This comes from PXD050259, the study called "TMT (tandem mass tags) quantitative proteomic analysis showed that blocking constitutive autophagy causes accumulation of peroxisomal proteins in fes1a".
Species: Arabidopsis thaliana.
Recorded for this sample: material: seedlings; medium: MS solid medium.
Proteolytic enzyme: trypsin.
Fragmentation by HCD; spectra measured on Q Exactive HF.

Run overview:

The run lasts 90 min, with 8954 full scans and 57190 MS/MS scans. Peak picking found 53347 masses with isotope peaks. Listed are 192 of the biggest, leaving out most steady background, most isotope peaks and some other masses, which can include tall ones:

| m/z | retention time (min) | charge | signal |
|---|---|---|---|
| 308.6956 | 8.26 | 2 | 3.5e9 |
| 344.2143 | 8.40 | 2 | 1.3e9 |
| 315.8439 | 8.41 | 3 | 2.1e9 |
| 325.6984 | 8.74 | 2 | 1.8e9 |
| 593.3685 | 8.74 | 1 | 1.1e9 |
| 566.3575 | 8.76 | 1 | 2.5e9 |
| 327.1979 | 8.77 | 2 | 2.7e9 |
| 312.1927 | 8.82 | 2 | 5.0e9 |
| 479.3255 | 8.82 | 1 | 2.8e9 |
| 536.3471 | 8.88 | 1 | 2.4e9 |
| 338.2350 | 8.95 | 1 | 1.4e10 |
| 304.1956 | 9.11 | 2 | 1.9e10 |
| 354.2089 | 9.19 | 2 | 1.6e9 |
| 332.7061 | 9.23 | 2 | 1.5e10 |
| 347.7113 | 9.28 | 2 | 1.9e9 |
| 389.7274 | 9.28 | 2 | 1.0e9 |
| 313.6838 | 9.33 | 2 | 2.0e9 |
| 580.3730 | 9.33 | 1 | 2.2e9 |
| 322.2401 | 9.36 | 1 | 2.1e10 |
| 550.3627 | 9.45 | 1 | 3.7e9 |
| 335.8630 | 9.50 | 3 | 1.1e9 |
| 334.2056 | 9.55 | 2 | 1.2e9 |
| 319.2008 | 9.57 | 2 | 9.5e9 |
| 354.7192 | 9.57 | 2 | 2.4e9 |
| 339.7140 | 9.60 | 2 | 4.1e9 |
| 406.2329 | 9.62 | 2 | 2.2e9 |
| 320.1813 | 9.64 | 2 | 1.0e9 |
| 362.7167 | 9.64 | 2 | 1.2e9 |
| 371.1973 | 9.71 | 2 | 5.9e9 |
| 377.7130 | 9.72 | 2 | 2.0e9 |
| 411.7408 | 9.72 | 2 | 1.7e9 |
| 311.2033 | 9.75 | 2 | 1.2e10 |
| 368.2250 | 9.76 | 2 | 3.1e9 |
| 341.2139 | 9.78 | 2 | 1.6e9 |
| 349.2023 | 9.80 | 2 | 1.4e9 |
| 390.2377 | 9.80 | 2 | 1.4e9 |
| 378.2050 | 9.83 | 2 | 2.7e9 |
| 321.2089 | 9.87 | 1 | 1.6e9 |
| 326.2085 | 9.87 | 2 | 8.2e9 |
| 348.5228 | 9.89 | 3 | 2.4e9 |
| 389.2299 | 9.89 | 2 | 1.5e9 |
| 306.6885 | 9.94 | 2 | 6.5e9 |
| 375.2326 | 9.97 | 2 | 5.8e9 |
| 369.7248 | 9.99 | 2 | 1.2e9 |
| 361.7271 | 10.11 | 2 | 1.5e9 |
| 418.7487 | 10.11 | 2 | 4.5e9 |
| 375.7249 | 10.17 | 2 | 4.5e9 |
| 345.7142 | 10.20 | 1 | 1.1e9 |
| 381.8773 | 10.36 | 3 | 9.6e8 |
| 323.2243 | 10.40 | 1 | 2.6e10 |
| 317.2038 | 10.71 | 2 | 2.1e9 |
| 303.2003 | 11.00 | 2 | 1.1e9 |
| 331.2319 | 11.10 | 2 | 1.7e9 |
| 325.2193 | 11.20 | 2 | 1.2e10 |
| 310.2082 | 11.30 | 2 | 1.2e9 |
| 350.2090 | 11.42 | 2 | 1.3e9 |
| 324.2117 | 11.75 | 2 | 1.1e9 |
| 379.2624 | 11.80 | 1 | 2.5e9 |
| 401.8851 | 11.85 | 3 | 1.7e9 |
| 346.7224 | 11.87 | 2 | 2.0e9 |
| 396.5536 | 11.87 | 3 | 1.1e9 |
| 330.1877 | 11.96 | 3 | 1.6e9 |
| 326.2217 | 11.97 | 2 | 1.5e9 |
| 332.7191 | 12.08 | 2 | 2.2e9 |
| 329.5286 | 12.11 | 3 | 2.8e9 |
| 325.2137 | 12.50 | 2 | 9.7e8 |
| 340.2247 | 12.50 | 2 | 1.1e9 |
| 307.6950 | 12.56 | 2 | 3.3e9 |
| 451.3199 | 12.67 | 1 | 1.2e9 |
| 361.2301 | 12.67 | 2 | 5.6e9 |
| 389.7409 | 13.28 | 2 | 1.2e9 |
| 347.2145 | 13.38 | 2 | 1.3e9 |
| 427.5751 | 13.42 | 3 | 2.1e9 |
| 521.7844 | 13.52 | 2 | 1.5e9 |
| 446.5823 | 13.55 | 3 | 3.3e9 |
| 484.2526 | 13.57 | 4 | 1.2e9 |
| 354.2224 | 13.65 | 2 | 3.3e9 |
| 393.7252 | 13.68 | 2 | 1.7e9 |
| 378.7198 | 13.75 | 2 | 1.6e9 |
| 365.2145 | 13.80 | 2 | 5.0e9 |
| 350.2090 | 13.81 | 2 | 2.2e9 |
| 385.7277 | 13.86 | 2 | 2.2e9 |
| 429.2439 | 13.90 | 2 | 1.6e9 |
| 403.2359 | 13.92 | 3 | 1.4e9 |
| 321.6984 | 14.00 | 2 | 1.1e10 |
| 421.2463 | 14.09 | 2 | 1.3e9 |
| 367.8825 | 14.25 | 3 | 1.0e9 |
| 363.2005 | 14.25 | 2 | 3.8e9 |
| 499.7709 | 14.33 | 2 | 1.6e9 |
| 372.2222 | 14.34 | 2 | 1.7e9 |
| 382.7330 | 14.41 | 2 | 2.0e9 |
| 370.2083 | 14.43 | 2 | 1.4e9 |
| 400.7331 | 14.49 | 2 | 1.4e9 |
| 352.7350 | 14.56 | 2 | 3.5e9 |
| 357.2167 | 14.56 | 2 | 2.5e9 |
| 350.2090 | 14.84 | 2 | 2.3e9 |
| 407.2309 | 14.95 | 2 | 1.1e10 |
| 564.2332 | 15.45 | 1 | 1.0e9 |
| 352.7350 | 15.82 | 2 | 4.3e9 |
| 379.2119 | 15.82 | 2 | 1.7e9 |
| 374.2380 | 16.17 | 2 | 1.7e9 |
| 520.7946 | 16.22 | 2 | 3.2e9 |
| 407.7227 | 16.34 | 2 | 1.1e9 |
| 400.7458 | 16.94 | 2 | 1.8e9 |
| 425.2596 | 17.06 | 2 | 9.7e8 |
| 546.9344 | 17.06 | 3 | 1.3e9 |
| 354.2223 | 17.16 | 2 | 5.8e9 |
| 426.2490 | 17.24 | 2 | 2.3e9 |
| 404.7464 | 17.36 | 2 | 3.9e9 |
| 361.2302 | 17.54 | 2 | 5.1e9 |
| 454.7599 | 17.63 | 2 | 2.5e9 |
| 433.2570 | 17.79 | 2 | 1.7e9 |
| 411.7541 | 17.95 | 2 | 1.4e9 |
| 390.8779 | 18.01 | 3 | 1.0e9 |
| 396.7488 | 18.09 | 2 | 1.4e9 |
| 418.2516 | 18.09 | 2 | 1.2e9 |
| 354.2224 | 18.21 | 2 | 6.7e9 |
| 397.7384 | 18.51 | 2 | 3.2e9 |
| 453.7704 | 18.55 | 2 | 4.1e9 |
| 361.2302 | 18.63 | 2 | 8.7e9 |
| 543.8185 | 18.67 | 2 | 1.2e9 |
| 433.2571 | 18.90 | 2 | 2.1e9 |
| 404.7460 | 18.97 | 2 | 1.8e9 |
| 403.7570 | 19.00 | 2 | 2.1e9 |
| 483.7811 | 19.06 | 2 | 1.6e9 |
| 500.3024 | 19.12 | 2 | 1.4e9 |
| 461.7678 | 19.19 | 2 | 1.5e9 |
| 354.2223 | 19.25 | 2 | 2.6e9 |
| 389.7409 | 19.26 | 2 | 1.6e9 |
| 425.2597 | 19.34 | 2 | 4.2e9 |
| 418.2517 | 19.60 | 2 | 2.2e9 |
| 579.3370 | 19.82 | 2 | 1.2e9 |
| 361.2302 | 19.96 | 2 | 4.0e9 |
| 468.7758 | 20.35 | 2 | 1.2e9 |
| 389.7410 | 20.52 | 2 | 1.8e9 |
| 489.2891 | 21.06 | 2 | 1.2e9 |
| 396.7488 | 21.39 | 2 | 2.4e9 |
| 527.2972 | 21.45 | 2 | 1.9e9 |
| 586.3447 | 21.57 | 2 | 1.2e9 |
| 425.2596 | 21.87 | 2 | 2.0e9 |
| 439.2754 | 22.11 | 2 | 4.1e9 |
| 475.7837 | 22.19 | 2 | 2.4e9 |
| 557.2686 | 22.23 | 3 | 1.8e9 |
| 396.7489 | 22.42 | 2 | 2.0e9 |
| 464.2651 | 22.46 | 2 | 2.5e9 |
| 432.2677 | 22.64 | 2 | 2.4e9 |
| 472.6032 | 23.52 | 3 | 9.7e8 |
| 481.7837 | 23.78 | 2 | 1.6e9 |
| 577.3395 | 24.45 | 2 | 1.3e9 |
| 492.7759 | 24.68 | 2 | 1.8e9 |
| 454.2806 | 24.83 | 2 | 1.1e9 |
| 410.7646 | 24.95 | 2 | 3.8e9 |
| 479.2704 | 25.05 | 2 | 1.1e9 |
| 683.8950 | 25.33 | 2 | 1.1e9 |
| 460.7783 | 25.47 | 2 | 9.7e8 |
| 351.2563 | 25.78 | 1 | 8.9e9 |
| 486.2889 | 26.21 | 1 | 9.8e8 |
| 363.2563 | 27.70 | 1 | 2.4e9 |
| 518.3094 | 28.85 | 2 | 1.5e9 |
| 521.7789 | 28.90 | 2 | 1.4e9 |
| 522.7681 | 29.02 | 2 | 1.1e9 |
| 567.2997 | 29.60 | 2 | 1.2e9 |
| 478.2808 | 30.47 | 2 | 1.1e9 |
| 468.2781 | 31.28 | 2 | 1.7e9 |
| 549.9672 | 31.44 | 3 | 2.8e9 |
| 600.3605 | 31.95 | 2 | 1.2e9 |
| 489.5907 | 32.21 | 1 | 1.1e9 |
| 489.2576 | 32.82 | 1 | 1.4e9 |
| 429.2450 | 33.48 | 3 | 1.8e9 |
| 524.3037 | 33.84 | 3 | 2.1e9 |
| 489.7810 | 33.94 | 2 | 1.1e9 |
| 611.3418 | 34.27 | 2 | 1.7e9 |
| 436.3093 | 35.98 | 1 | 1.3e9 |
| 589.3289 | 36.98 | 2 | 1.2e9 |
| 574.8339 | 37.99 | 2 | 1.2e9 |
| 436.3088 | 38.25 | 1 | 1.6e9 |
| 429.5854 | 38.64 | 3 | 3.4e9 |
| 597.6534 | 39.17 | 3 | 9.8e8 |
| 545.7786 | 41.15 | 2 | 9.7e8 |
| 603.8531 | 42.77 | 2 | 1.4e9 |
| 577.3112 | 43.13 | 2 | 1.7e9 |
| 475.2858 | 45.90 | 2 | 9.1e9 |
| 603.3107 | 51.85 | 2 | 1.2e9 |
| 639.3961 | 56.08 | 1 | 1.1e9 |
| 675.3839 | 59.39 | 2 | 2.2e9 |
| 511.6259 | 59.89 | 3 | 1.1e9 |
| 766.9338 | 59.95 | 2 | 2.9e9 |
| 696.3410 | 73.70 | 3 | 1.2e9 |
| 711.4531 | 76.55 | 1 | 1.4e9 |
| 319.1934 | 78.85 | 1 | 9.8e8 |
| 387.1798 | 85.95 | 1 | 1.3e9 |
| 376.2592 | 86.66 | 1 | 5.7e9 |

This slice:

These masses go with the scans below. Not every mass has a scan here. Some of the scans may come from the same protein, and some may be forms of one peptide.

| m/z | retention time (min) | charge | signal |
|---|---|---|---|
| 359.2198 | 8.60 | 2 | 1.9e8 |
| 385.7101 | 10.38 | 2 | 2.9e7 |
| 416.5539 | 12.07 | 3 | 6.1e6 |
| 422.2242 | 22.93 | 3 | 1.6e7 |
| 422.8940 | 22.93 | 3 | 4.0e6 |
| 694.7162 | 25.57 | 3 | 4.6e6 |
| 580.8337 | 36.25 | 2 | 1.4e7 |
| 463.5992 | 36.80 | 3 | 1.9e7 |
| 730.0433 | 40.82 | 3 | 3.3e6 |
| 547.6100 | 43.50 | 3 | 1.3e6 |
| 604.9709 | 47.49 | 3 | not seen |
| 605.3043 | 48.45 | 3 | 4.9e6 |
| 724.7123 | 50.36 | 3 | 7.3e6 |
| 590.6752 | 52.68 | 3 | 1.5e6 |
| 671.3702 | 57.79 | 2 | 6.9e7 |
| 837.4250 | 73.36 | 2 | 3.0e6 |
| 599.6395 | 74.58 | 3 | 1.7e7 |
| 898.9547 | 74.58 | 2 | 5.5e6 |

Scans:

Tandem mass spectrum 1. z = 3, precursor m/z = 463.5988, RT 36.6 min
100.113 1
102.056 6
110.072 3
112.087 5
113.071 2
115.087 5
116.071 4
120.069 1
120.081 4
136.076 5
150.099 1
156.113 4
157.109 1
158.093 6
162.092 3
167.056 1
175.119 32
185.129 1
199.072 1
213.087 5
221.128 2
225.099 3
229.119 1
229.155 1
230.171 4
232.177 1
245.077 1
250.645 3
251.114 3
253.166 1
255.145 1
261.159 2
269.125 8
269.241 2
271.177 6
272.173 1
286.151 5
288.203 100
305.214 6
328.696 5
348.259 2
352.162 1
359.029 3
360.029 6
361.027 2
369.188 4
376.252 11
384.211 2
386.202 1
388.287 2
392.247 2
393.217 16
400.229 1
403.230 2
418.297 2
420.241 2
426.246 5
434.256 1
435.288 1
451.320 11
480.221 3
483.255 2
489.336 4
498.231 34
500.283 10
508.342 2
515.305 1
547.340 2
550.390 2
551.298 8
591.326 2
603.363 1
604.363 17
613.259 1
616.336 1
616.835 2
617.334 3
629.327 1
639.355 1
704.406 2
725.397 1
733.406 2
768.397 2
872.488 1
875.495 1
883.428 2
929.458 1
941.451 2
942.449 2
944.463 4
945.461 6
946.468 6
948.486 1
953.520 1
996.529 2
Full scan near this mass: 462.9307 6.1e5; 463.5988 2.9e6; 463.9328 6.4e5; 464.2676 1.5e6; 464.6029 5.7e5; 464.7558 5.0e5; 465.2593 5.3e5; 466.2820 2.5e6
Sequence: [+304.2071]-ALDERPDIR [very high]
Fragment assignments:
m/z 288.203: y_2
m/z 498.231: internal-DERP
m/z 175.119: y_1
m/z 604.363: b_3
m/z 393.217: y_6++
m/z 376.252: b_1
m/z 500.283: y_4
m/z 551.298: b_7++
m/z 271.177: y_2-NH3
m/z 305.214: whole tag
m/z 158.093: y_1-NH3
m/z 102.056: Imm-E
m/z 112.087: Imm-R-NH3
m/z 286.151: internal-ER
m/z 213.087: internal-PD
m/z 328.696: y_5++
m/z 369.188: internal-RPD
m/z 489.336: b_2
m/z 250.645: y_4++
m/z 883.428: y_7-NH3
m/z 768.397: y_6-NH3
m/z 403.230: y_3
m/z 384.211: y_6-H2O++
m/z 733.406: b_4
m/z 483.255: y_4-NH3
m/z 348.259: a_1
m/z 157.109: y_1-H2O
m/z 872.488: b_5-NH3
m/z 639.355: y_5-NH3
m/z 245.077: internal-DE
m/z 386.202: y_3-NH3
m/z 229.119: internal-LD

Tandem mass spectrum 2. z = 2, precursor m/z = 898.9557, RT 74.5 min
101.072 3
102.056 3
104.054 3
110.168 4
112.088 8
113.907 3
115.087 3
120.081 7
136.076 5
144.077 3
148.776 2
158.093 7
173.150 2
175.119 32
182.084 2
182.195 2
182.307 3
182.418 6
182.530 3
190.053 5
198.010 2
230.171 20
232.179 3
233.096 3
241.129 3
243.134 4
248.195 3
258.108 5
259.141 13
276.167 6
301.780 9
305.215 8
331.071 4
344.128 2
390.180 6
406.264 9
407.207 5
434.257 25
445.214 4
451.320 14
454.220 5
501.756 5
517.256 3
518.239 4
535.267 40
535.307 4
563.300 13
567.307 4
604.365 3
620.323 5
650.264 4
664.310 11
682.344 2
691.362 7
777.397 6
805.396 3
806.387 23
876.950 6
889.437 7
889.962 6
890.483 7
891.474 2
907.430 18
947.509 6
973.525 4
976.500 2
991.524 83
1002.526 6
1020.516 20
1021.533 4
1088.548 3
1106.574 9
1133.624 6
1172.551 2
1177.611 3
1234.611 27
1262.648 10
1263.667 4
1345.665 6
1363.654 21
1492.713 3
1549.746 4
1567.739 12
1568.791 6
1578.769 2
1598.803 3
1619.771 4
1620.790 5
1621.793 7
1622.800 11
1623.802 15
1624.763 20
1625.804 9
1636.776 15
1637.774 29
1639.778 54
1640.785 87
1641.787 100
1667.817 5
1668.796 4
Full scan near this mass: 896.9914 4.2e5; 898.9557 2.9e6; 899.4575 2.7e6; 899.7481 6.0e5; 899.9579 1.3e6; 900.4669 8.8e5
Sequence: [+304.2071]-EEGADTLIEQMTR [very high]
Fragment assignments:
m/z 991.524: y_8
m/z 535.267: y_4
m/z 175.119: y_1
m/z 1234.611: y_11
m/z 434.257: b_1
m/z 806.387: b_5
m/z 1363.654: y_12
m/z 1020.516: b_7
m/z 907.430: b_6
m/z 1623.802: b_12 M+1
m/z 259.141: y_2-NH3
m/z 563.300: b_2
m/z 1622.800: b_12
m/z 664.310: y_5
m/z 1262.648: b_9
m/z 406.264: a_1
m/z 305.215: whole tag
m/z 112.088: Imm-R-NH3
m/z 889.437: b_6-H2O
m/z 890.483: y_7
m/z 691.362: b_4
m/z 158.093: y_1-NH3
m/z 889.962: p-H2O++
m/z 777.397: y_6
m/z 390.180: y_3-NH3
m/z 1345.665: y_12-H2O
m/z 276.167: y_2
m/z 407.207: y_3
m/z 620.323: b_3
m/z 258.108: internal-EQ
m/z 535.307: a_2
m/z 243.134: internal-IE
m/z 518.239: y_4-NH3
m/z 973.525: y_8-H2O
m/z 233.096: internal-MT
m/z 517.256: y_4-H2O
m/z 102.056: Imm-E
m/z 1088.548: y_9-H2O
m/z 104.054: Imm-M
m/z 101.072: Imm-Q

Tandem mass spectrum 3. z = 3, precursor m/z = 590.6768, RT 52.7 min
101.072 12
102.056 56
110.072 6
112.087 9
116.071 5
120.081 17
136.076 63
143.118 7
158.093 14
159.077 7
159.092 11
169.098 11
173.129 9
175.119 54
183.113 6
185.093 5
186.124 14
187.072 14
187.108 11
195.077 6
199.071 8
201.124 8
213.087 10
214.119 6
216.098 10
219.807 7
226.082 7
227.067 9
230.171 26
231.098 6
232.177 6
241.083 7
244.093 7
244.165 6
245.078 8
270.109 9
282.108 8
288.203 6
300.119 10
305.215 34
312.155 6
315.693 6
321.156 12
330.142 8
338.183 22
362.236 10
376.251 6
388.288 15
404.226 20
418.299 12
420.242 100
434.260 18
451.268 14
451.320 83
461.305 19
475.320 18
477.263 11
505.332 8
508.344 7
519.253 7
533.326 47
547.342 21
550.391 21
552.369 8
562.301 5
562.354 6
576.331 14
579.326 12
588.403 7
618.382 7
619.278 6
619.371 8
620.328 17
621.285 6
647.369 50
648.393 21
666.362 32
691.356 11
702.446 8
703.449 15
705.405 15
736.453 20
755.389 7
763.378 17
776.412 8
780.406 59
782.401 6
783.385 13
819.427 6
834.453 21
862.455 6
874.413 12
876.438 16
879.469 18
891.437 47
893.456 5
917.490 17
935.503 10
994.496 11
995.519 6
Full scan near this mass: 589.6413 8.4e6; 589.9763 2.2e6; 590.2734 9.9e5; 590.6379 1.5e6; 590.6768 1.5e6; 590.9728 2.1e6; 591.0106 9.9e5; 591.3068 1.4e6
Sequence: [+304.2071]-EITGETVGEVK[+304.2071] [low]; [+304.2071]-ELTGETVGEVK[+304.2071] [low]
The sequence fits with Ile and with Leu.
Fragment assignments (first sequence):
m/z 451.320: y_1
m/z 102.056: Imm-E
m/z 305.215: whole tag
m/z 547.342: b_2
m/z 834.453: b_5
m/z 550.391: y_2
m/z 648.393: b_3
m/z 736.453: y_4
m/z 434.260: b_1
m/z 917.490: b_6-H2O
m/z 705.405: b_4
m/z 935.503: b_6
Likely interfering peptide: [+304.2071]-DLNEDVNSQIYR (3+, m/z 590.64): y_1 175.119, y_2 338.183, y_3 451.268, b_2 533.326, y_4 579.326, b_3 647.369, y_5 666.362, b_4 776.412, y_6 780.406, y_7 879.469, b_5 891.437, y_8 994.496

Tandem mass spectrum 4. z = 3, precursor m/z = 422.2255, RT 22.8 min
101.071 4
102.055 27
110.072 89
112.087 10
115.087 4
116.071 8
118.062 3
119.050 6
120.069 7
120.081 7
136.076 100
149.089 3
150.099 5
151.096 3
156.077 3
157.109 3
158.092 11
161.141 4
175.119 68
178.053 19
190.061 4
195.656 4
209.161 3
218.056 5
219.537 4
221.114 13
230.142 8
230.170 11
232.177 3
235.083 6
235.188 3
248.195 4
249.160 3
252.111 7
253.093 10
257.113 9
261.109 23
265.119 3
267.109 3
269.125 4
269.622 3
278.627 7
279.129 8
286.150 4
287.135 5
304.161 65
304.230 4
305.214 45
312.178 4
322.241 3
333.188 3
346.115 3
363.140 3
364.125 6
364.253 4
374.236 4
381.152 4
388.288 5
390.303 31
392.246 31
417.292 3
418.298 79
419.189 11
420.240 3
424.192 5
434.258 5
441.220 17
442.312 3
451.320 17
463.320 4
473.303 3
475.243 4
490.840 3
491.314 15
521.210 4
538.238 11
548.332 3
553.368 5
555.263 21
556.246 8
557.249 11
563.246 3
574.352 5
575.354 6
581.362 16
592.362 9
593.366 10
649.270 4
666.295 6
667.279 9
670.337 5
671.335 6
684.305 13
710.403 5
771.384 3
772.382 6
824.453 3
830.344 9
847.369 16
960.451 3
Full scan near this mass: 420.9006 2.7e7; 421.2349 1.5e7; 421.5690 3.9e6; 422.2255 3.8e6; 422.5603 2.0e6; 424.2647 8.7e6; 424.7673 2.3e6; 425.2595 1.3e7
Sequence: [+304.2071]-LYENHER [very high]
Fragment assignments:
m/z 136.076: Imm-Y
m/z 110.072: Imm-H
m/z 418.298: b_1
m/z 175.119: y_1
m/z 304.161: y_2
m/z 305.214: whole tag
m/z 390.303: a_1
m/z 102.055: Imm-E
m/z 555.263: y_4
m/z 441.220: y_3
m/z 847.369: y_6
m/z 581.362: b_2
m/z 221.114: y_3++
m/z 684.305: y_5
m/z 538.238: y_4-NH3
m/z 158.092: y_1-NH3
m/z 112.087: Imm-R-NH3
m/z 667.279: y_5-NH3
m/z 830.344: y_6-NH3
m/z 252.111: internal-NH
m/z 666.295: y_5-H2O
m/z 710.403: b_3
m/z 424.192: y_6++
m/z 553.368: a_2
m/z 287.135: y_2-NH3
m/z 381.152: internal-ENH
m/z 286.150: y_2-H2O
m/z 269.622: y_4-NH3++
m/z 267.109: internal-HE
m/z 824.453: b_4
m/z 157.109: y_1-H2O
m/z 363.140: internal-ENH-H2O

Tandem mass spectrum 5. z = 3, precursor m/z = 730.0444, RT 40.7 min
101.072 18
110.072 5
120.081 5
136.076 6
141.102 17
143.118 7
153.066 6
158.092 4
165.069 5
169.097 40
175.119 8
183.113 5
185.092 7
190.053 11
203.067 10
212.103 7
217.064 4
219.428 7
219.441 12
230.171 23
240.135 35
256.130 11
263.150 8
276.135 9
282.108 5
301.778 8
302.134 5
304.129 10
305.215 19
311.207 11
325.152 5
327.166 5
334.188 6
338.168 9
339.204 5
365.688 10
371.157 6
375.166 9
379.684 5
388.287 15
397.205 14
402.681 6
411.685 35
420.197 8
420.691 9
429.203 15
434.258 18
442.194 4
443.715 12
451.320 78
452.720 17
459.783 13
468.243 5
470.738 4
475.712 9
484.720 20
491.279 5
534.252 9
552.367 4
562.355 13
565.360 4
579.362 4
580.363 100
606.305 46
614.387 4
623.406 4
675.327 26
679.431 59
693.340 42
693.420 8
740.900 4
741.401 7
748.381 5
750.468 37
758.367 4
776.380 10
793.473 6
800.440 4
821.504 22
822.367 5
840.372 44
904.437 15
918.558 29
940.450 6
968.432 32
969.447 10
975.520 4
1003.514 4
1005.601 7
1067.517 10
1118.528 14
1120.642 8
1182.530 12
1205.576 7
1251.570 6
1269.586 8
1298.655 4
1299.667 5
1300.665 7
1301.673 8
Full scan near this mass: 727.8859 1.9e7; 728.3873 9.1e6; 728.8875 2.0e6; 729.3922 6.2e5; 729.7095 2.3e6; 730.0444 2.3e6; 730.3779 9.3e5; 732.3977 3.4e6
Sequence: [+304.2071]-EGDSM[+15.9949]QVDSPAAVEK[+304.2071] via the M+1 peak [very high]
Fragment assignments:
m/z 580.363: y_2
m/z 451.320: y_1
m/z 679.431: y_3
m/z 606.305: b_3
m/z 840.372: b_5
m/z 693.340: b_4
m/z 169.097: internal-PA
m/z 750.468: y_4
m/z 240.135: internal-PAA
m/z 968.432: b_6
m/z 918.558: y_6
m/z 675.327: b_4-H2O
m/z 821.504: y_5
m/z 305.215: whole tag
m/z 101.072: Imm-Q
m/z 434.258: b_1
m/z 141.102: internal-PA-CO
m/z 904.437: b_6-CH4SO
m/z 1118.528: b_8-CH4SO
m/z 562.355: y_2-H2O
m/z 459.783: y_6++
m/z 1182.530: b_8
m/z 256.130: internal-SPA
m/z 776.380: b_5-CH4SO
m/z 203.067: internal-DS
m/z 185.092: internal-SP
m/z 371.157: internal-DSPA
m/z 327.166: internal-SPAA
m/z 822.367: b_5-H2O
m/z 302.134: internal-VDS
m/z 491.279: b_2
m/z 339.204: internal-PAAV
m/z 468.243: internal-PAAVE

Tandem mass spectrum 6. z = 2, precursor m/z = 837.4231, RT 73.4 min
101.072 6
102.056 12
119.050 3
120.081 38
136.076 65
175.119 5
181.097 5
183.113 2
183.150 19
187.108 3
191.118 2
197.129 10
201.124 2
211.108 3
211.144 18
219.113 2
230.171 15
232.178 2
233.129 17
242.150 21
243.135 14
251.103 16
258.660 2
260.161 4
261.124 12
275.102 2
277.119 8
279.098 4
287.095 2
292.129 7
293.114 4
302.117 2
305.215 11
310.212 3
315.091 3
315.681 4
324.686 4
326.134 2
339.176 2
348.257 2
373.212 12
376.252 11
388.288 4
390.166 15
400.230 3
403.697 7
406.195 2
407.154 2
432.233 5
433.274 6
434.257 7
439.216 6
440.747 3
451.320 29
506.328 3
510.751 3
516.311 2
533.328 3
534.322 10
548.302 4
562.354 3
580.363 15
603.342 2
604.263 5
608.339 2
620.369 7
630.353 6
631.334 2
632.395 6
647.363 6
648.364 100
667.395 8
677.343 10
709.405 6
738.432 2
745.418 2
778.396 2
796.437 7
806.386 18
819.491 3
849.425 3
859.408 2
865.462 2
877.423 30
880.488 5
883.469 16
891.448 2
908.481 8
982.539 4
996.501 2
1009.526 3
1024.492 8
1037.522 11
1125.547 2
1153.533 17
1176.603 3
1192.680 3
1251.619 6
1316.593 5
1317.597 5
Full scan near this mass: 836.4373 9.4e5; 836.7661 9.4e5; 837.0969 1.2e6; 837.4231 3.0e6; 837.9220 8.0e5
Sequence: [+304.2071]-AGTNPYEVDYQI [very high]
Fragment assignments:
m/z 648.364: b_4
m/z 136.076: Imm-Y
m/z 242.150: y_2-H2O
m/z 390.166: internal-PYE
m/z 243.135: y_2-NH3
m/z 102.056: Imm-E
m/z 305.215: whole tag
m/z 1037.522: b_7
m/z 376.252: b_1
m/z 534.322: b_3
m/z 908.481: b_6
m/z 620.369: a_4
m/z 101.072: Imm-Q
m/z 1251.619: b_9
m/z 630.353: b_4-H2O
m/z 433.274: b_2
m/z 604.263: internal-PYEVD
m/z 880.488: a_6
m/z 260.161: y_2
m/z 506.328: a_3
m/z 1009.526: a_7
m/z 745.418: b_5
m/z 516.311: b_3-H2O
m/z 348.257: a_1
m/z 891.448: b_6-NH3
m/z 631.334: b_4-NH3
m/z 407.154: internal-DYQ
m/z 406.195: y_3-NH3
Likely interfering peptide: [+304.2071]-ENEEAFEYPLVSSEEK[+304.2071] (3+, m/z 836.76): y_1 451.320, b_2 548.302, y_2 580.363, b_3 677.343, y_3 709.405, y_4 796.437, b_4 806.386, b_5 877.423, y_5 883.469, y_6 982.539, b_6 1024.492, b_7 1153.533, y_8 1192.680, b_8 1316.593

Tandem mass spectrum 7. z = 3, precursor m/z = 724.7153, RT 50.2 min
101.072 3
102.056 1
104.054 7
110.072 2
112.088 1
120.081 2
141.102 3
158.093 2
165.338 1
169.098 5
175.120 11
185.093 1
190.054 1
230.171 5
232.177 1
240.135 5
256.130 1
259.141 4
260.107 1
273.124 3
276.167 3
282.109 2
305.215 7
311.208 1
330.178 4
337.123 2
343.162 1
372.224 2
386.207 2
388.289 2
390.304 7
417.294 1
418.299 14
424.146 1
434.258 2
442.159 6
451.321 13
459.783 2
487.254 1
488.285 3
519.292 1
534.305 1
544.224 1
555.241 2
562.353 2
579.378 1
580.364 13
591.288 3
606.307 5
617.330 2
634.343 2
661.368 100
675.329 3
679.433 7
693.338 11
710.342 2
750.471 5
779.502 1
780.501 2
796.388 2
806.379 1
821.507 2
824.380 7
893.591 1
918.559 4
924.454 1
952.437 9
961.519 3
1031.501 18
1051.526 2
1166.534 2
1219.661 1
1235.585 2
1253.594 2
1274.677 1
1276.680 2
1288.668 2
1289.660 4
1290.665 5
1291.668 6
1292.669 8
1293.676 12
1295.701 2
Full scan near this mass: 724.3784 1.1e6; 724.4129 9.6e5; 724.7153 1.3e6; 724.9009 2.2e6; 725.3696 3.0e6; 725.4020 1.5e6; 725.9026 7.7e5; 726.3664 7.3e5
Sequence: [+304.2071]-EGDSMQVDSPAAVEK[+304.2071] via the M+1 peak [very high]
Fragment assignments:
m/z 451.321: y_1
m/z 580.364: y_2
m/z 693.338: b_4
m/z 952.437: b_6
m/z 679.433: y_3
m/z 305.215: whole tag
m/z 104.054: Imm-M
m/z 824.380: b_5
m/z 240.135: internal-PAA
m/z 750.471: y_4
m/z 606.307: b_3
m/z 918.559: y_6
m/z 101.072: Imm-Q
m/z 675.329: b_4-H2O
m/z 434.258: b_1
m/z 1166.534: b_8
m/z 562.353: y_2-H2O
m/z 821.507: y_5
m/z 796.388: a_5
m/z 459.783: y_6++
m/z 102.056: Imm-E
m/z 256.130: internal-SPA
m/z 343.162: internal-QVD

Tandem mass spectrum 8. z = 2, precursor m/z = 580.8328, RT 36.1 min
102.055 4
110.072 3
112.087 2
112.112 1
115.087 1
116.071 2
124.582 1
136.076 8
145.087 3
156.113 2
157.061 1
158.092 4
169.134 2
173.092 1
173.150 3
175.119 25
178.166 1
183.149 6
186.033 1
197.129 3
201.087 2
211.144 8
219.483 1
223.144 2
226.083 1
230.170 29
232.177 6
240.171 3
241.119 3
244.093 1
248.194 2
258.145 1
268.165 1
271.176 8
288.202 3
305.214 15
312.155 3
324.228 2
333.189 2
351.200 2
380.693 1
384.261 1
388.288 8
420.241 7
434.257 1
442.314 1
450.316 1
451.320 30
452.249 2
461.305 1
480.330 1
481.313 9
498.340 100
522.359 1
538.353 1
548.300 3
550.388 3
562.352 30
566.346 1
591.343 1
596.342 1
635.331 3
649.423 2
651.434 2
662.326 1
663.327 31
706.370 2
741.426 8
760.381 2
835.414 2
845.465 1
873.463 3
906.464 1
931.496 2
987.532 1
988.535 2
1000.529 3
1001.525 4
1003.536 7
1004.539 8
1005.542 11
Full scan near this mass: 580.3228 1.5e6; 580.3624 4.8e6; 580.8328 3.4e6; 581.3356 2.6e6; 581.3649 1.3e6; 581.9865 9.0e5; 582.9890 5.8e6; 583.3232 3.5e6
Sequence: [+304.2071]-DQDPIIR [very high]
Fragment assignments:
m/z 498.340: y_4
m/z 663.327: b_3
m/z 175.119: y_1
m/z 305.214: whole tag
m/z 481.313: y_4-NH3
m/z 741.426: y_6
m/z 211.144: internal-PI
m/z 271.176: y_2-NH3
m/z 420.241: b_1
m/z 183.149: internal-PI-CO
m/z 158.092: y_1-NH3
m/z 873.463: b_5
m/z 548.300: b_2
m/z 288.202: y_2
m/z 635.331: a_3
m/z 324.228: internal-PII
m/z 112.087: Imm-R-NH3
m/z 760.381: b_4
m/z 845.465: a_5
m/z 480.330: y_4-H2O
m/z 244.093: internal-QD
m/z 596.342: y_5-NH3
m/z 384.261: y_3-NH3

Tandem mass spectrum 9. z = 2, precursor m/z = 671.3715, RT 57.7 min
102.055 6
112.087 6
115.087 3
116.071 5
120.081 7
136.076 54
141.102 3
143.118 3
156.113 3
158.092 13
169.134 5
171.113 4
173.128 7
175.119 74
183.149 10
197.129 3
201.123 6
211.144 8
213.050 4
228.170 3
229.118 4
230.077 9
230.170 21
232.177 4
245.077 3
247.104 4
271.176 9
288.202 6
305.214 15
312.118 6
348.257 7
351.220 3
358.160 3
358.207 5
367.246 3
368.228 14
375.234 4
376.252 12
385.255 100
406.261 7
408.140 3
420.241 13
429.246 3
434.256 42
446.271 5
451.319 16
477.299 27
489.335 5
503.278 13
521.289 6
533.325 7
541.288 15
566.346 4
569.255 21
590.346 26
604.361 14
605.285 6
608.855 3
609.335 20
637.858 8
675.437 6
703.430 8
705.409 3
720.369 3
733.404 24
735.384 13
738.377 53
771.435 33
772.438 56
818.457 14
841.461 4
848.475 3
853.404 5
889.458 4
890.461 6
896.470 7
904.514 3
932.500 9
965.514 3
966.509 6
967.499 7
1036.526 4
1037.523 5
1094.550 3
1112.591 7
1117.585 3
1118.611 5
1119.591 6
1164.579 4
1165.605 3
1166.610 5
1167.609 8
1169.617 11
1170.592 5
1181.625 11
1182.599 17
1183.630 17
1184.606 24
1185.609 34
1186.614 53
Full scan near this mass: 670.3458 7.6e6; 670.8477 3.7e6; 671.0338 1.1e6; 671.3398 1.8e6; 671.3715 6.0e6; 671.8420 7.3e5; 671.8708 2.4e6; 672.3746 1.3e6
Sequence: [+304.2071]-AIDEYASLR [very high]
Fragment assignments:
m/z 175.119: y_1
m/z 136.076: Imm-Y
m/z 738.377: y_6
m/z 733.404: b_4
m/z 609.335: y_5
m/z 305.214: whole tag
m/z 604.361: b_3
m/z 158.092: y_1-NH3
m/z 376.252: b_1
m/z 271.176: y_2-NH3
m/z 1167.609: b_8
m/z 896.470: b_5
m/z 967.499: b_6
m/z 348.257: a_1
m/z 288.202: y_2
m/z 112.087: Imm-R-NH3
m/z 102.055: Imm-E
m/z 489.335: b_2
m/z 853.404: y_7
m/z 358.207: y_3-NH3
m/z 446.271: y_4
m/z 1037.523: b_7-H2O M+1
m/z 1036.526: b_7-H2O
m/z 375.234: y_3
m/z 408.140: internal-DEY
m/z 720.369: y_6-H2O
m/z 429.246: y_4-NH3
m/z 705.409: a_4
m/z 358.160: internal-IDE

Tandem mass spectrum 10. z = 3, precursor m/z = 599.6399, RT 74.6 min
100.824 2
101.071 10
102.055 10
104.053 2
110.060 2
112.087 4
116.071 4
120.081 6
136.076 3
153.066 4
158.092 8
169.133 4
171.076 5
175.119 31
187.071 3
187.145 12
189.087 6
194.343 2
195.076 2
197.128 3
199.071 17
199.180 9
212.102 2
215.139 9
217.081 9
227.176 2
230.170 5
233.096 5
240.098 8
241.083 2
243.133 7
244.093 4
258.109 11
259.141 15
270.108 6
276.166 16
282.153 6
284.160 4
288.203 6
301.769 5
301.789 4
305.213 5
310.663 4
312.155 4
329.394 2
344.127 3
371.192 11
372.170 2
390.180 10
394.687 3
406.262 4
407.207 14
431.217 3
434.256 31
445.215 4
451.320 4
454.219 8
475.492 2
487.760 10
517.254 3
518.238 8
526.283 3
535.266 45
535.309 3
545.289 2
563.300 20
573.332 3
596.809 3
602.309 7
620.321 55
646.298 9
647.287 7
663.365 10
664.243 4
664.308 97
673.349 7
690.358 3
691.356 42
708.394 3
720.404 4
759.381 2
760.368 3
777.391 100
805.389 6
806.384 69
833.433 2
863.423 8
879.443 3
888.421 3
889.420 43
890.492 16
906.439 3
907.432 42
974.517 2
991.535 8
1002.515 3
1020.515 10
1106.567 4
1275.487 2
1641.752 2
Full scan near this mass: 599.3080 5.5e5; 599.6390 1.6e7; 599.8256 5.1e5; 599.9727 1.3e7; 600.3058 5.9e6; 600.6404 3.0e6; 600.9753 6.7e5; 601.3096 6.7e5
The same neutral mass as scan 2, at another charge and at about the same time. Shared peaks include scan 2's b_6, b_7, y_1, y_2, y_3, y_4, y_5 and y_6.
Sequence: [+304.2071]-EEGADTLIEQMTR [very high]
Fragment assignments:
m/z 777.391: y_6
m/z 664.308: y_5
m/z 806.384: b_5
m/z 620.321: b_3
m/z 535.266: y_4
m/z 889.420: b_6-H2O
m/z 907.432: b_6
m/z 691.356: b_4
m/z 434.256: b_1
m/z 175.119: y_1
m/z 563.300: b_2
m/z 199.071: internal-DT-H2O
m/z 276.166: y_2
m/z 259.141: y_2-NH3
m/z 407.207: y_3
m/z 187.145: internal-TL-CO
m/z 258.109: internal-EQ
m/z 371.192: internal-IEQ
m/z 102.055: Imm-E
m/z 663.365: a_4
m/z 390.180: y_3-NH3
m/z 1020.515: b_7
m/z 101.071: Imm-Q
m/z 217.081: internal-DT
m/z 215.139: internal-TL
m/z 646.298: y_5-H2O
m/z 199.180: internal-LI-CO
m/z 518.238: y_4-NH3
m/z 240.098: internal-EQ-H2O
m/z 158.092: y_1-NH3
m/z 602.309: b_3-H2O
m/z 243.133: internal-IE
m/z 673.349: b_4-H2O
m/z 647.287: y_5-NH3
m/z 189.087: internal-DT-CO
m/z 305.213: whole tag
m/z 233.096: internal-MT
m/z 244.093: internal-GAD
m/z 406.262: a_1
m/z 112.087: Imm-R-NH3
m/z 517.254: y_4-H2O
m/z 760.368: y_6-NH3
m/z 535.309: a_2
m/z 879.443: a_6
m/z 187.071: internal-EG
m/z 197.128: internal-TL-H2O
m/z 759.381: y_6-H2O
m/z 227.176: internal-LI
m/z 545.289: b_2-H2O
m/z 104.053: Imm-M

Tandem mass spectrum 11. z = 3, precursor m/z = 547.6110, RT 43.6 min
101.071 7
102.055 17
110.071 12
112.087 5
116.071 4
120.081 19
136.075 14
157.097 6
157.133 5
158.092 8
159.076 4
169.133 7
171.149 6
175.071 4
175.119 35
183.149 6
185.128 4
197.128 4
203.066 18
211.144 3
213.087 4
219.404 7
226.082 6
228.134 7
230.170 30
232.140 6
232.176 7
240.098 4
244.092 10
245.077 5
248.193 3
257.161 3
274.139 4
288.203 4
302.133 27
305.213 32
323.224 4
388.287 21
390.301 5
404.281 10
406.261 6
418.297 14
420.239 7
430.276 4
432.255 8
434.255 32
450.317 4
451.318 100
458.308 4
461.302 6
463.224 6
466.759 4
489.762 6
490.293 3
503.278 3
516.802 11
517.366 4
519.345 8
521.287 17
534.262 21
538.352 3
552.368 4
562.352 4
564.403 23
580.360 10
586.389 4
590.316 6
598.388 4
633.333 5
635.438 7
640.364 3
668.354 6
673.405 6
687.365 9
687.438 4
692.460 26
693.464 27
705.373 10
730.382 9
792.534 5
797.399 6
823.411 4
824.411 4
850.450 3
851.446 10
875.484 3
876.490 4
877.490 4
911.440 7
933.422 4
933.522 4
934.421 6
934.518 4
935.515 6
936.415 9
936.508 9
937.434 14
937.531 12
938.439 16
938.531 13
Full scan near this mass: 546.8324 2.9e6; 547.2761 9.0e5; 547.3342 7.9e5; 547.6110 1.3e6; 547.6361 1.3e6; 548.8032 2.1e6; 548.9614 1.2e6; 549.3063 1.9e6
Sequence: [+304.2071]-ESFENPVAGSGSR [very high]
Fragment assignments:
m/z 175.119: y_1
m/z 434.255: b_1
m/z 305.213: whole tag
m/z 534.262: y_6
m/z 120.081: Imm-F
m/z 521.287: b_2
m/z 102.055: Imm-E
m/z 730.382: y_8
m/z 158.092: y_1-NH3
m/z 911.440: b_5
m/z 797.399: b_4
m/z 668.354: b_3
m/z 463.224: y_5
m/z 406.261: a_1
m/z 633.333: y_7
m/z 112.087: Imm-R-NH3
m/z 503.278: b_2-H2O
m/z 640.364: a_3

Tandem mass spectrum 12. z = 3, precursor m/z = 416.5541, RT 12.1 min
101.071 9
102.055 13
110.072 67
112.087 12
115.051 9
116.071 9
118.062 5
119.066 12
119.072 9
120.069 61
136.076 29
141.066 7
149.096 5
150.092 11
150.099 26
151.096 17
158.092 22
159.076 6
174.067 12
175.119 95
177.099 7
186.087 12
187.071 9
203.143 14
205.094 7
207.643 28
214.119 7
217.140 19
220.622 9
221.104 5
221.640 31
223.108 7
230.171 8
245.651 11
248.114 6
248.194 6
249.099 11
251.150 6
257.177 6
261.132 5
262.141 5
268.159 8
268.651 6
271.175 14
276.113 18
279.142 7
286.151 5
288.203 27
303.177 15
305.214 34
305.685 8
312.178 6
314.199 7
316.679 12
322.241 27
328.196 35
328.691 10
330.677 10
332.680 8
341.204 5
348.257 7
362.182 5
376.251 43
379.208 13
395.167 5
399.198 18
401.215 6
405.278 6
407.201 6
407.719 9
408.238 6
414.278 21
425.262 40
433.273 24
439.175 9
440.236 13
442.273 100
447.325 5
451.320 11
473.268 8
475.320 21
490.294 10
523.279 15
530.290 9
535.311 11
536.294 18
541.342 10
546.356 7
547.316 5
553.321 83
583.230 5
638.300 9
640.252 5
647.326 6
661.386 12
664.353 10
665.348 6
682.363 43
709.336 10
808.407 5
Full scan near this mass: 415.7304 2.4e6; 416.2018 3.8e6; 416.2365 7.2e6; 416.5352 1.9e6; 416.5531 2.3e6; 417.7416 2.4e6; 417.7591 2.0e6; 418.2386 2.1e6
Sequence: [+304.2071]-AVADM[+15.9949]HQR [high]
Fragment assignments:
m/z 175.119: y_1
m/z 110.072: Imm-H
m/z 376.251: b_1
m/z 305.214: whole tag
m/z 158.092: y_1-NH3
m/z 475.320: b_2
m/z 303.177: y_2
m/z 440.236: y_3
m/z 112.087: Imm-R-NH3
m/z 661.386: b_4
m/z 709.336: y_6-CH4SO
m/z 638.300: y_5-CH4SO
m/z 101.071: Imm-Q
m/z 220.622: y_3++
m/z 348.257: a_1
m/z 546.356: b_3
m/z 286.151: y_2-NH3
m/z 447.325: a_2
m/z 808.407: y_7-CH4SO

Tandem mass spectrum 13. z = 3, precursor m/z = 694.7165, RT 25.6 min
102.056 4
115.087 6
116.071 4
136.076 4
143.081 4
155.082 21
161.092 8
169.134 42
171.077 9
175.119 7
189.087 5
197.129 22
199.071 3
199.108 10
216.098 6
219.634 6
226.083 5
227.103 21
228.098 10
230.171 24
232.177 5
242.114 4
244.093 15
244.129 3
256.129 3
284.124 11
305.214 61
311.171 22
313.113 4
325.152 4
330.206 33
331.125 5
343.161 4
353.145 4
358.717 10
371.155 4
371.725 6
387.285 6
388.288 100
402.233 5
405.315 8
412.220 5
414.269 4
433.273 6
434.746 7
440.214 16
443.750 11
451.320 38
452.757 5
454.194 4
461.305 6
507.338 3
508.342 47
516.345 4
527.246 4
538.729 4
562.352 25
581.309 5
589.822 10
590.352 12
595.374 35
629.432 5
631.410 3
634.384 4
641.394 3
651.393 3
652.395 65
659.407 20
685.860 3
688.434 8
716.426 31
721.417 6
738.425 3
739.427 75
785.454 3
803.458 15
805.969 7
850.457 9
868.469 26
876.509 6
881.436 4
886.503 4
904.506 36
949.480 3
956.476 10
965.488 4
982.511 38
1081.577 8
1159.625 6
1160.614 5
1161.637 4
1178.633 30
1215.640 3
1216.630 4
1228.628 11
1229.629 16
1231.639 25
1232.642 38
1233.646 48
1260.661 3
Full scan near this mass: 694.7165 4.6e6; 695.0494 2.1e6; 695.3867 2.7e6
Sequence: TSGPEK[+304.2071]PVNESGSGK[+304.2071] [very high]
Fragment assignments:
m/z 739.427: y_5
m/z 652.395: y_4
m/z 305.214: whole tag
m/z 508.342: y_2
m/z 451.320: y_1
m/z 982.511: y_7
m/z 904.506: b_6
m/z 595.374: y_3
m/z 716.426: internal-GPEK[+304.2071]
m/z 1178.633: y_9
m/z 868.469: y_6
m/z 311.171: internal-PVN
m/z 659.407: internal-PEK[+304.2071]
m/z 440.214: internal-PVNE
m/z 284.124: internal-GPE
m/z 443.750: b_6-H2O++
m/z 228.098: b_3-H2O
m/z 589.822: y_9++
m/z 850.457: y_6-H2O
m/z 171.077: b_2-H2O
m/z 1081.577: y_8
m/z 161.092: a_2
m/z 805.969: y_10++
m/z 721.417: y_5-H2O
m/z 876.509: a_6
m/z 452.757: b_6++
m/z 189.087: b_2
m/z 629.432: internal-K[+304.2071]PV
m/z 331.125: internal-NES
m/z 1160.614: y_9-H2O
m/z 581.309: y_9-NH3++
m/z 343.161: b_4
m/z 454.194: b_5-H2O
m/z 965.488: y_7-NH3
m/z 102.056: Imm-E
m/z 325.152: b_4-H2O
m/z 242.114: internal-SGP
m/z 527.246: internal-PVNES
m/z 313.113: internal-NES-H2O
m/z 371.155: internal-SGPE
m/z 634.384: y_4-H2O
m/z 886.503: b_6-H2O
m/z 641.394: internal-PEK[+304.2071]-H2O

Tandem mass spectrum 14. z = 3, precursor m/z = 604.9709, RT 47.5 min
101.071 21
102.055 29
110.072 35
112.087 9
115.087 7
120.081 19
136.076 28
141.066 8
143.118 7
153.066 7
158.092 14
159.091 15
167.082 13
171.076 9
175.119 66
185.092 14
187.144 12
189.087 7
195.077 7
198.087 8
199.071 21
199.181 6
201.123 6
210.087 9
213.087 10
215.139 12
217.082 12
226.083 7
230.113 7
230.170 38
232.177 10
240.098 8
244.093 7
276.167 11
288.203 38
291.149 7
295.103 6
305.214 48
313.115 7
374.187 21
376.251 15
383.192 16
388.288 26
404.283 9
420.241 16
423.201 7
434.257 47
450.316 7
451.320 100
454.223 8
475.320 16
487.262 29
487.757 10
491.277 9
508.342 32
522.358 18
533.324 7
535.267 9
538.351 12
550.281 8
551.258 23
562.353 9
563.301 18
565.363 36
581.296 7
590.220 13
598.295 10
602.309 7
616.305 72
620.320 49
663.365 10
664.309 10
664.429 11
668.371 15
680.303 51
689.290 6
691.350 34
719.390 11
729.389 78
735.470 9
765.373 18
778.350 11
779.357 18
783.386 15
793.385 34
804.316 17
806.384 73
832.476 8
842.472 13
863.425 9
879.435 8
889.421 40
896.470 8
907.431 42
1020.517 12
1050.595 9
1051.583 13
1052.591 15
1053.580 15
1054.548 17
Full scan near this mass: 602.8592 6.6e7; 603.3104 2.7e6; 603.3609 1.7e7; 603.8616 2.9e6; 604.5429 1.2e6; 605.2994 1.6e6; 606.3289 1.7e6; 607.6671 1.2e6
Relative to scan 10, the neutral mass is about 15.99 Da heavier. Recurring here: scan 10's b_1, b_2, b_3, b_5, b_6, b_7, y_1 and y_2. Shifted by that mass: scan 10's y_3 to 423.201, y_4 to 551.258, y_5 to 680.303, y_6 to 793.385.
Sequence: [+304.2071]-EEGADTLIEQM[+15.9949]TR [very high]
Fragment assignments:
m/z 729.389: y_6-CH4SO
m/z 806.384: b_5
m/z 616.305: y_5-CH4SO
m/z 175.119: y_1
m/z 680.303: y_5
m/z 620.320: b_3
m/z 305.214: whole tag
m/z 434.257: b_1
m/z 907.431: b_6
m/z 889.421: b_6-H2O
m/z 793.385: y_6
m/z 487.262: y_4-CH4SO
m/z 102.055: Imm-E
m/z 551.258: y_4
m/z 101.071: Imm-Q
m/z 563.301: b_2
m/z 158.092: y_1-NH3
m/z 842.472: y_7-CH4SO
m/z 1020.517: b_7
m/z 276.167: y_2
m/z 112.087: Imm-R-NH3
m/z 879.435: a_6
m/z 423.201: y_3
m/z 602.309: b_3-H2O
m/z 244.093: internal-GAD

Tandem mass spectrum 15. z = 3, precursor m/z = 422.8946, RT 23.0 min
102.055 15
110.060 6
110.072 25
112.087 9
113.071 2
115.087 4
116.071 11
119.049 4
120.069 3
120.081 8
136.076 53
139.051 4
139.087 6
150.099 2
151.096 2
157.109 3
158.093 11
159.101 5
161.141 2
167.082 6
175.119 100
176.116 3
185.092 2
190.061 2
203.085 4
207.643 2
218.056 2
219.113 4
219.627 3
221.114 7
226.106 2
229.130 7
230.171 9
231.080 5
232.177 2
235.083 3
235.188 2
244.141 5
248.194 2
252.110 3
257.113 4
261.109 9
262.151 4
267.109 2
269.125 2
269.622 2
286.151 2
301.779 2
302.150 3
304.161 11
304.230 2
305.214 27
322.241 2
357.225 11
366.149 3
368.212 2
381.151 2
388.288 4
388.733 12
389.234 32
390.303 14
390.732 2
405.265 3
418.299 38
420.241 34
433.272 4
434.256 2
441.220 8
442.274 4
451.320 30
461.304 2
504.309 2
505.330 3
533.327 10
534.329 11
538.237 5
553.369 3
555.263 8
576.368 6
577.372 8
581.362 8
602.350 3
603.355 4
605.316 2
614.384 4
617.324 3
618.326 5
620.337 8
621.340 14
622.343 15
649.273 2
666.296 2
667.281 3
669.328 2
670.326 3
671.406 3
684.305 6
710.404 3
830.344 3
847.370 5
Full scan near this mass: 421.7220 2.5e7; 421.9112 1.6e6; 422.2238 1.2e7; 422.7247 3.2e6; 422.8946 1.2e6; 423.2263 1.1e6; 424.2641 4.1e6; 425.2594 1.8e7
Sequence: [+304.2071]-LYENHER via the M+2 peak [very high]
Fragment assignments:
m/z 175.119: y_1
m/z 136.076: Imm-Y
m/z 418.299: b_1
m/z 305.214: whole tag
m/z 110.072: Imm-H
m/z 102.055: Imm-E
m/z 390.303: a_1
m/z 304.161: y_2
m/z 158.093: y_1-NH3
m/z 112.087: Imm-R-NH3
m/z 581.362: b_2
m/z 555.263: y_4
m/z 441.220: y_3
m/z 221.114: y_3++
m/z 684.305: y_5
m/z 847.370: y_6
m/z 538.237: y_4-NH3
m/z 252.110: internal-NH
m/z 667.281: y_5-NH3
m/z 830.344: y_6-NH3
m/z 553.369: a_2
m/z 710.404: b_3
m/z 157.109: y_1-H2O
m/z 666.296: y_5-H2O
m/z 381.151: internal-ENH
m/z 269.622: y_4-NH3++
m/z 267.109: internal-HE
m/z 286.151: y_2-H2O

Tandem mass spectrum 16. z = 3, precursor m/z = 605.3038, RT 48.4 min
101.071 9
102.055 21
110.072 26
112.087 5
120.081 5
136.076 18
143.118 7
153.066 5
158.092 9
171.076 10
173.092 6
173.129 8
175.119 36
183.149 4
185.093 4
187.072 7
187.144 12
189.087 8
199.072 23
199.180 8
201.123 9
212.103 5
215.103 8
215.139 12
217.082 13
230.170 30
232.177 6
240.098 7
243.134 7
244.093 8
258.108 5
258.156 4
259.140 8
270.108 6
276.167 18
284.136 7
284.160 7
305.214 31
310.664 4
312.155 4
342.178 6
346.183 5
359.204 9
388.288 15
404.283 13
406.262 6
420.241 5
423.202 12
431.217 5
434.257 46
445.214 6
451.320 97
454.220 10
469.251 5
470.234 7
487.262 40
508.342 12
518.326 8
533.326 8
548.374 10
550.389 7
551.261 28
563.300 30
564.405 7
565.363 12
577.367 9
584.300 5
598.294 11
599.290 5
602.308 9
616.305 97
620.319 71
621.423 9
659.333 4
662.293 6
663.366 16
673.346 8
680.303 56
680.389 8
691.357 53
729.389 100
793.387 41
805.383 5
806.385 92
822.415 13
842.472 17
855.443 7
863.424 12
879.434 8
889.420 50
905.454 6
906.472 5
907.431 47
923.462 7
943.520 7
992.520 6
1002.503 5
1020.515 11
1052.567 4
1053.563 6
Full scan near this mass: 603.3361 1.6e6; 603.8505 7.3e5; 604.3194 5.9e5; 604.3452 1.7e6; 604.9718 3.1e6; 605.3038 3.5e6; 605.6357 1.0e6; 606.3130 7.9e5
Sequence: [+304.2071]-EEGADTLIEQM[+15.9949]TR via the M+1 peak [very high]
Fragment assignments:
m/z 729.389: y_6-CH4SO
m/z 616.305: y_5-CH4SO
m/z 806.385: b_5
m/z 620.319: b_3
m/z 680.303: y_5
m/z 691.357: b_4
m/z 889.420: b_6-H2O
m/z 907.431: b_6
m/z 434.257: b_1
m/z 793.387: y_6
m/z 487.262: y_4-CH4SO
m/z 175.119: y_1
m/z 305.214: whole tag
m/z 563.300: b_2
m/z 551.261: y_4
m/z 102.055: Imm-E
m/z 276.167: y_2
m/z 842.472: y_7-CH4SO
m/z 663.366: a_4
m/z 423.202: y_3
m/z 1020.515: b_7
m/z 101.071: Imm-Q
m/z 602.308: b_3-H2O
m/z 158.092: y_1-NH3
m/z 359.204: y_3-CH4SO
m/z 259.140: y_2-NH3
m/z 244.093: internal-GAD
m/z 879.434: a_6
m/z 673.346: b_4-H2O
m/z 240.098: internal-EGA-H2O
m/z 943.520: y_8-CH4SO
m/z 992.520: a_7
m/z 406.262: a_1
m/z 662.293: y_5-H2O
m/z 212.103: y_3++
m/z 906.472: y_7
m/z 1002.503: b_7-H2O
m/z 599.290: p-NH3+++
m/z 258.108: internal-EGA
m/z 112.087: Imm-R-NH3
m/z 258.156: y_2-H2O

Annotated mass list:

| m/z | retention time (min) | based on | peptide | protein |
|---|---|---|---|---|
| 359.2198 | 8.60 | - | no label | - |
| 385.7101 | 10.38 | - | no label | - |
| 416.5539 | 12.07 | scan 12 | [+304.2071]-AVADM[+15.9949]HQR | LOG1 (or a close relative) |
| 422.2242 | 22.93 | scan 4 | [+304.2071]-LYENHER | TASH3 |
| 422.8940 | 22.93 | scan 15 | [+304.2071]-LYENHER via the M+2 peak | TASH3 |
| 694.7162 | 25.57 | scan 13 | TSGPEK[+304.2071]PVNESGSGK[+304.2071] | RPN2A |
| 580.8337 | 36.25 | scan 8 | [+304.2071]-DQDPIIR | RPN2A (or a close relative) |
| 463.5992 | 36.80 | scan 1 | [+304.2071]-ALDERPDIR | TASH3 |
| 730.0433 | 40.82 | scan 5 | [+304.2071]-EGDSM[+15.9949]QVDSPAAVEK[+304.2071] via the M+1 peak | RPN2A |
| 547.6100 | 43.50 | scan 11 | [+304.2071]-ESFENPVAGSGSR | TASH3 |
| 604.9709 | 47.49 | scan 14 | [+304.2071]-EEGADTLIEQM[+15.9949]TR | RPN2A (or a close relative) |
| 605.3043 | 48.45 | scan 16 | [+304.2071]-EEGADTLIEQM[+15.9949]TR via the M+1 peak | RPN2A (or a close relative) |
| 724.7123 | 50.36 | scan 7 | [+304.2071]-EGDSMQVDSPAAVEK[+304.2071] via the M+1 peak | RPN2A |
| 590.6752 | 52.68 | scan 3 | [+304.2071]-EITGETVGEVK[+304.2071] (I or L uncertain) | LOG1 (or a close relative) |
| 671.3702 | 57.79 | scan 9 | [+304.2071]-AIDEYASLR | RPN2A |
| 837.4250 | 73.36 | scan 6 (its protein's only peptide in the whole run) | [+304.2071]-AGTNPYEVDYQI | SKIP28 (rests on one peptide) |
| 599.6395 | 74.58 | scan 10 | [+304.2071]-EEGADTLIEQMTR | RPN2A (or a close relative) |
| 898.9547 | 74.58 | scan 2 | [+304.2071]-EEGADTLIEQMTR | RPN2A (or a close relative) |

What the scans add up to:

- Scans 1, 4, 11 and 15: 3 peptides of SH3 domain-containing protein (TASH3, F4IL68). These scans cover residues 382-390, 884-890 and 1111-1123 of its 1198 residues.
- Scans 2, 5, 7, 8, 9, 10, 13, 14 and 16: 5 peptides of 26S proteasome non-ATPase regulatory subunit 1 homolog A (RPN2A, O48844). These scans cover residues 110-118, 570-589, 866-880 and 888-902 of its 1004 residues. 2 of the peptides could also come from a close relative.
- Scans 3 and 12: 2 peptides of Cytokinin riboside 5'-monophosphate phosphoribohydrolase LOG1 (LOG1, Q8RUN2). These scans cover residues 78-96 of its 213 residues. Each could also come from a close relative.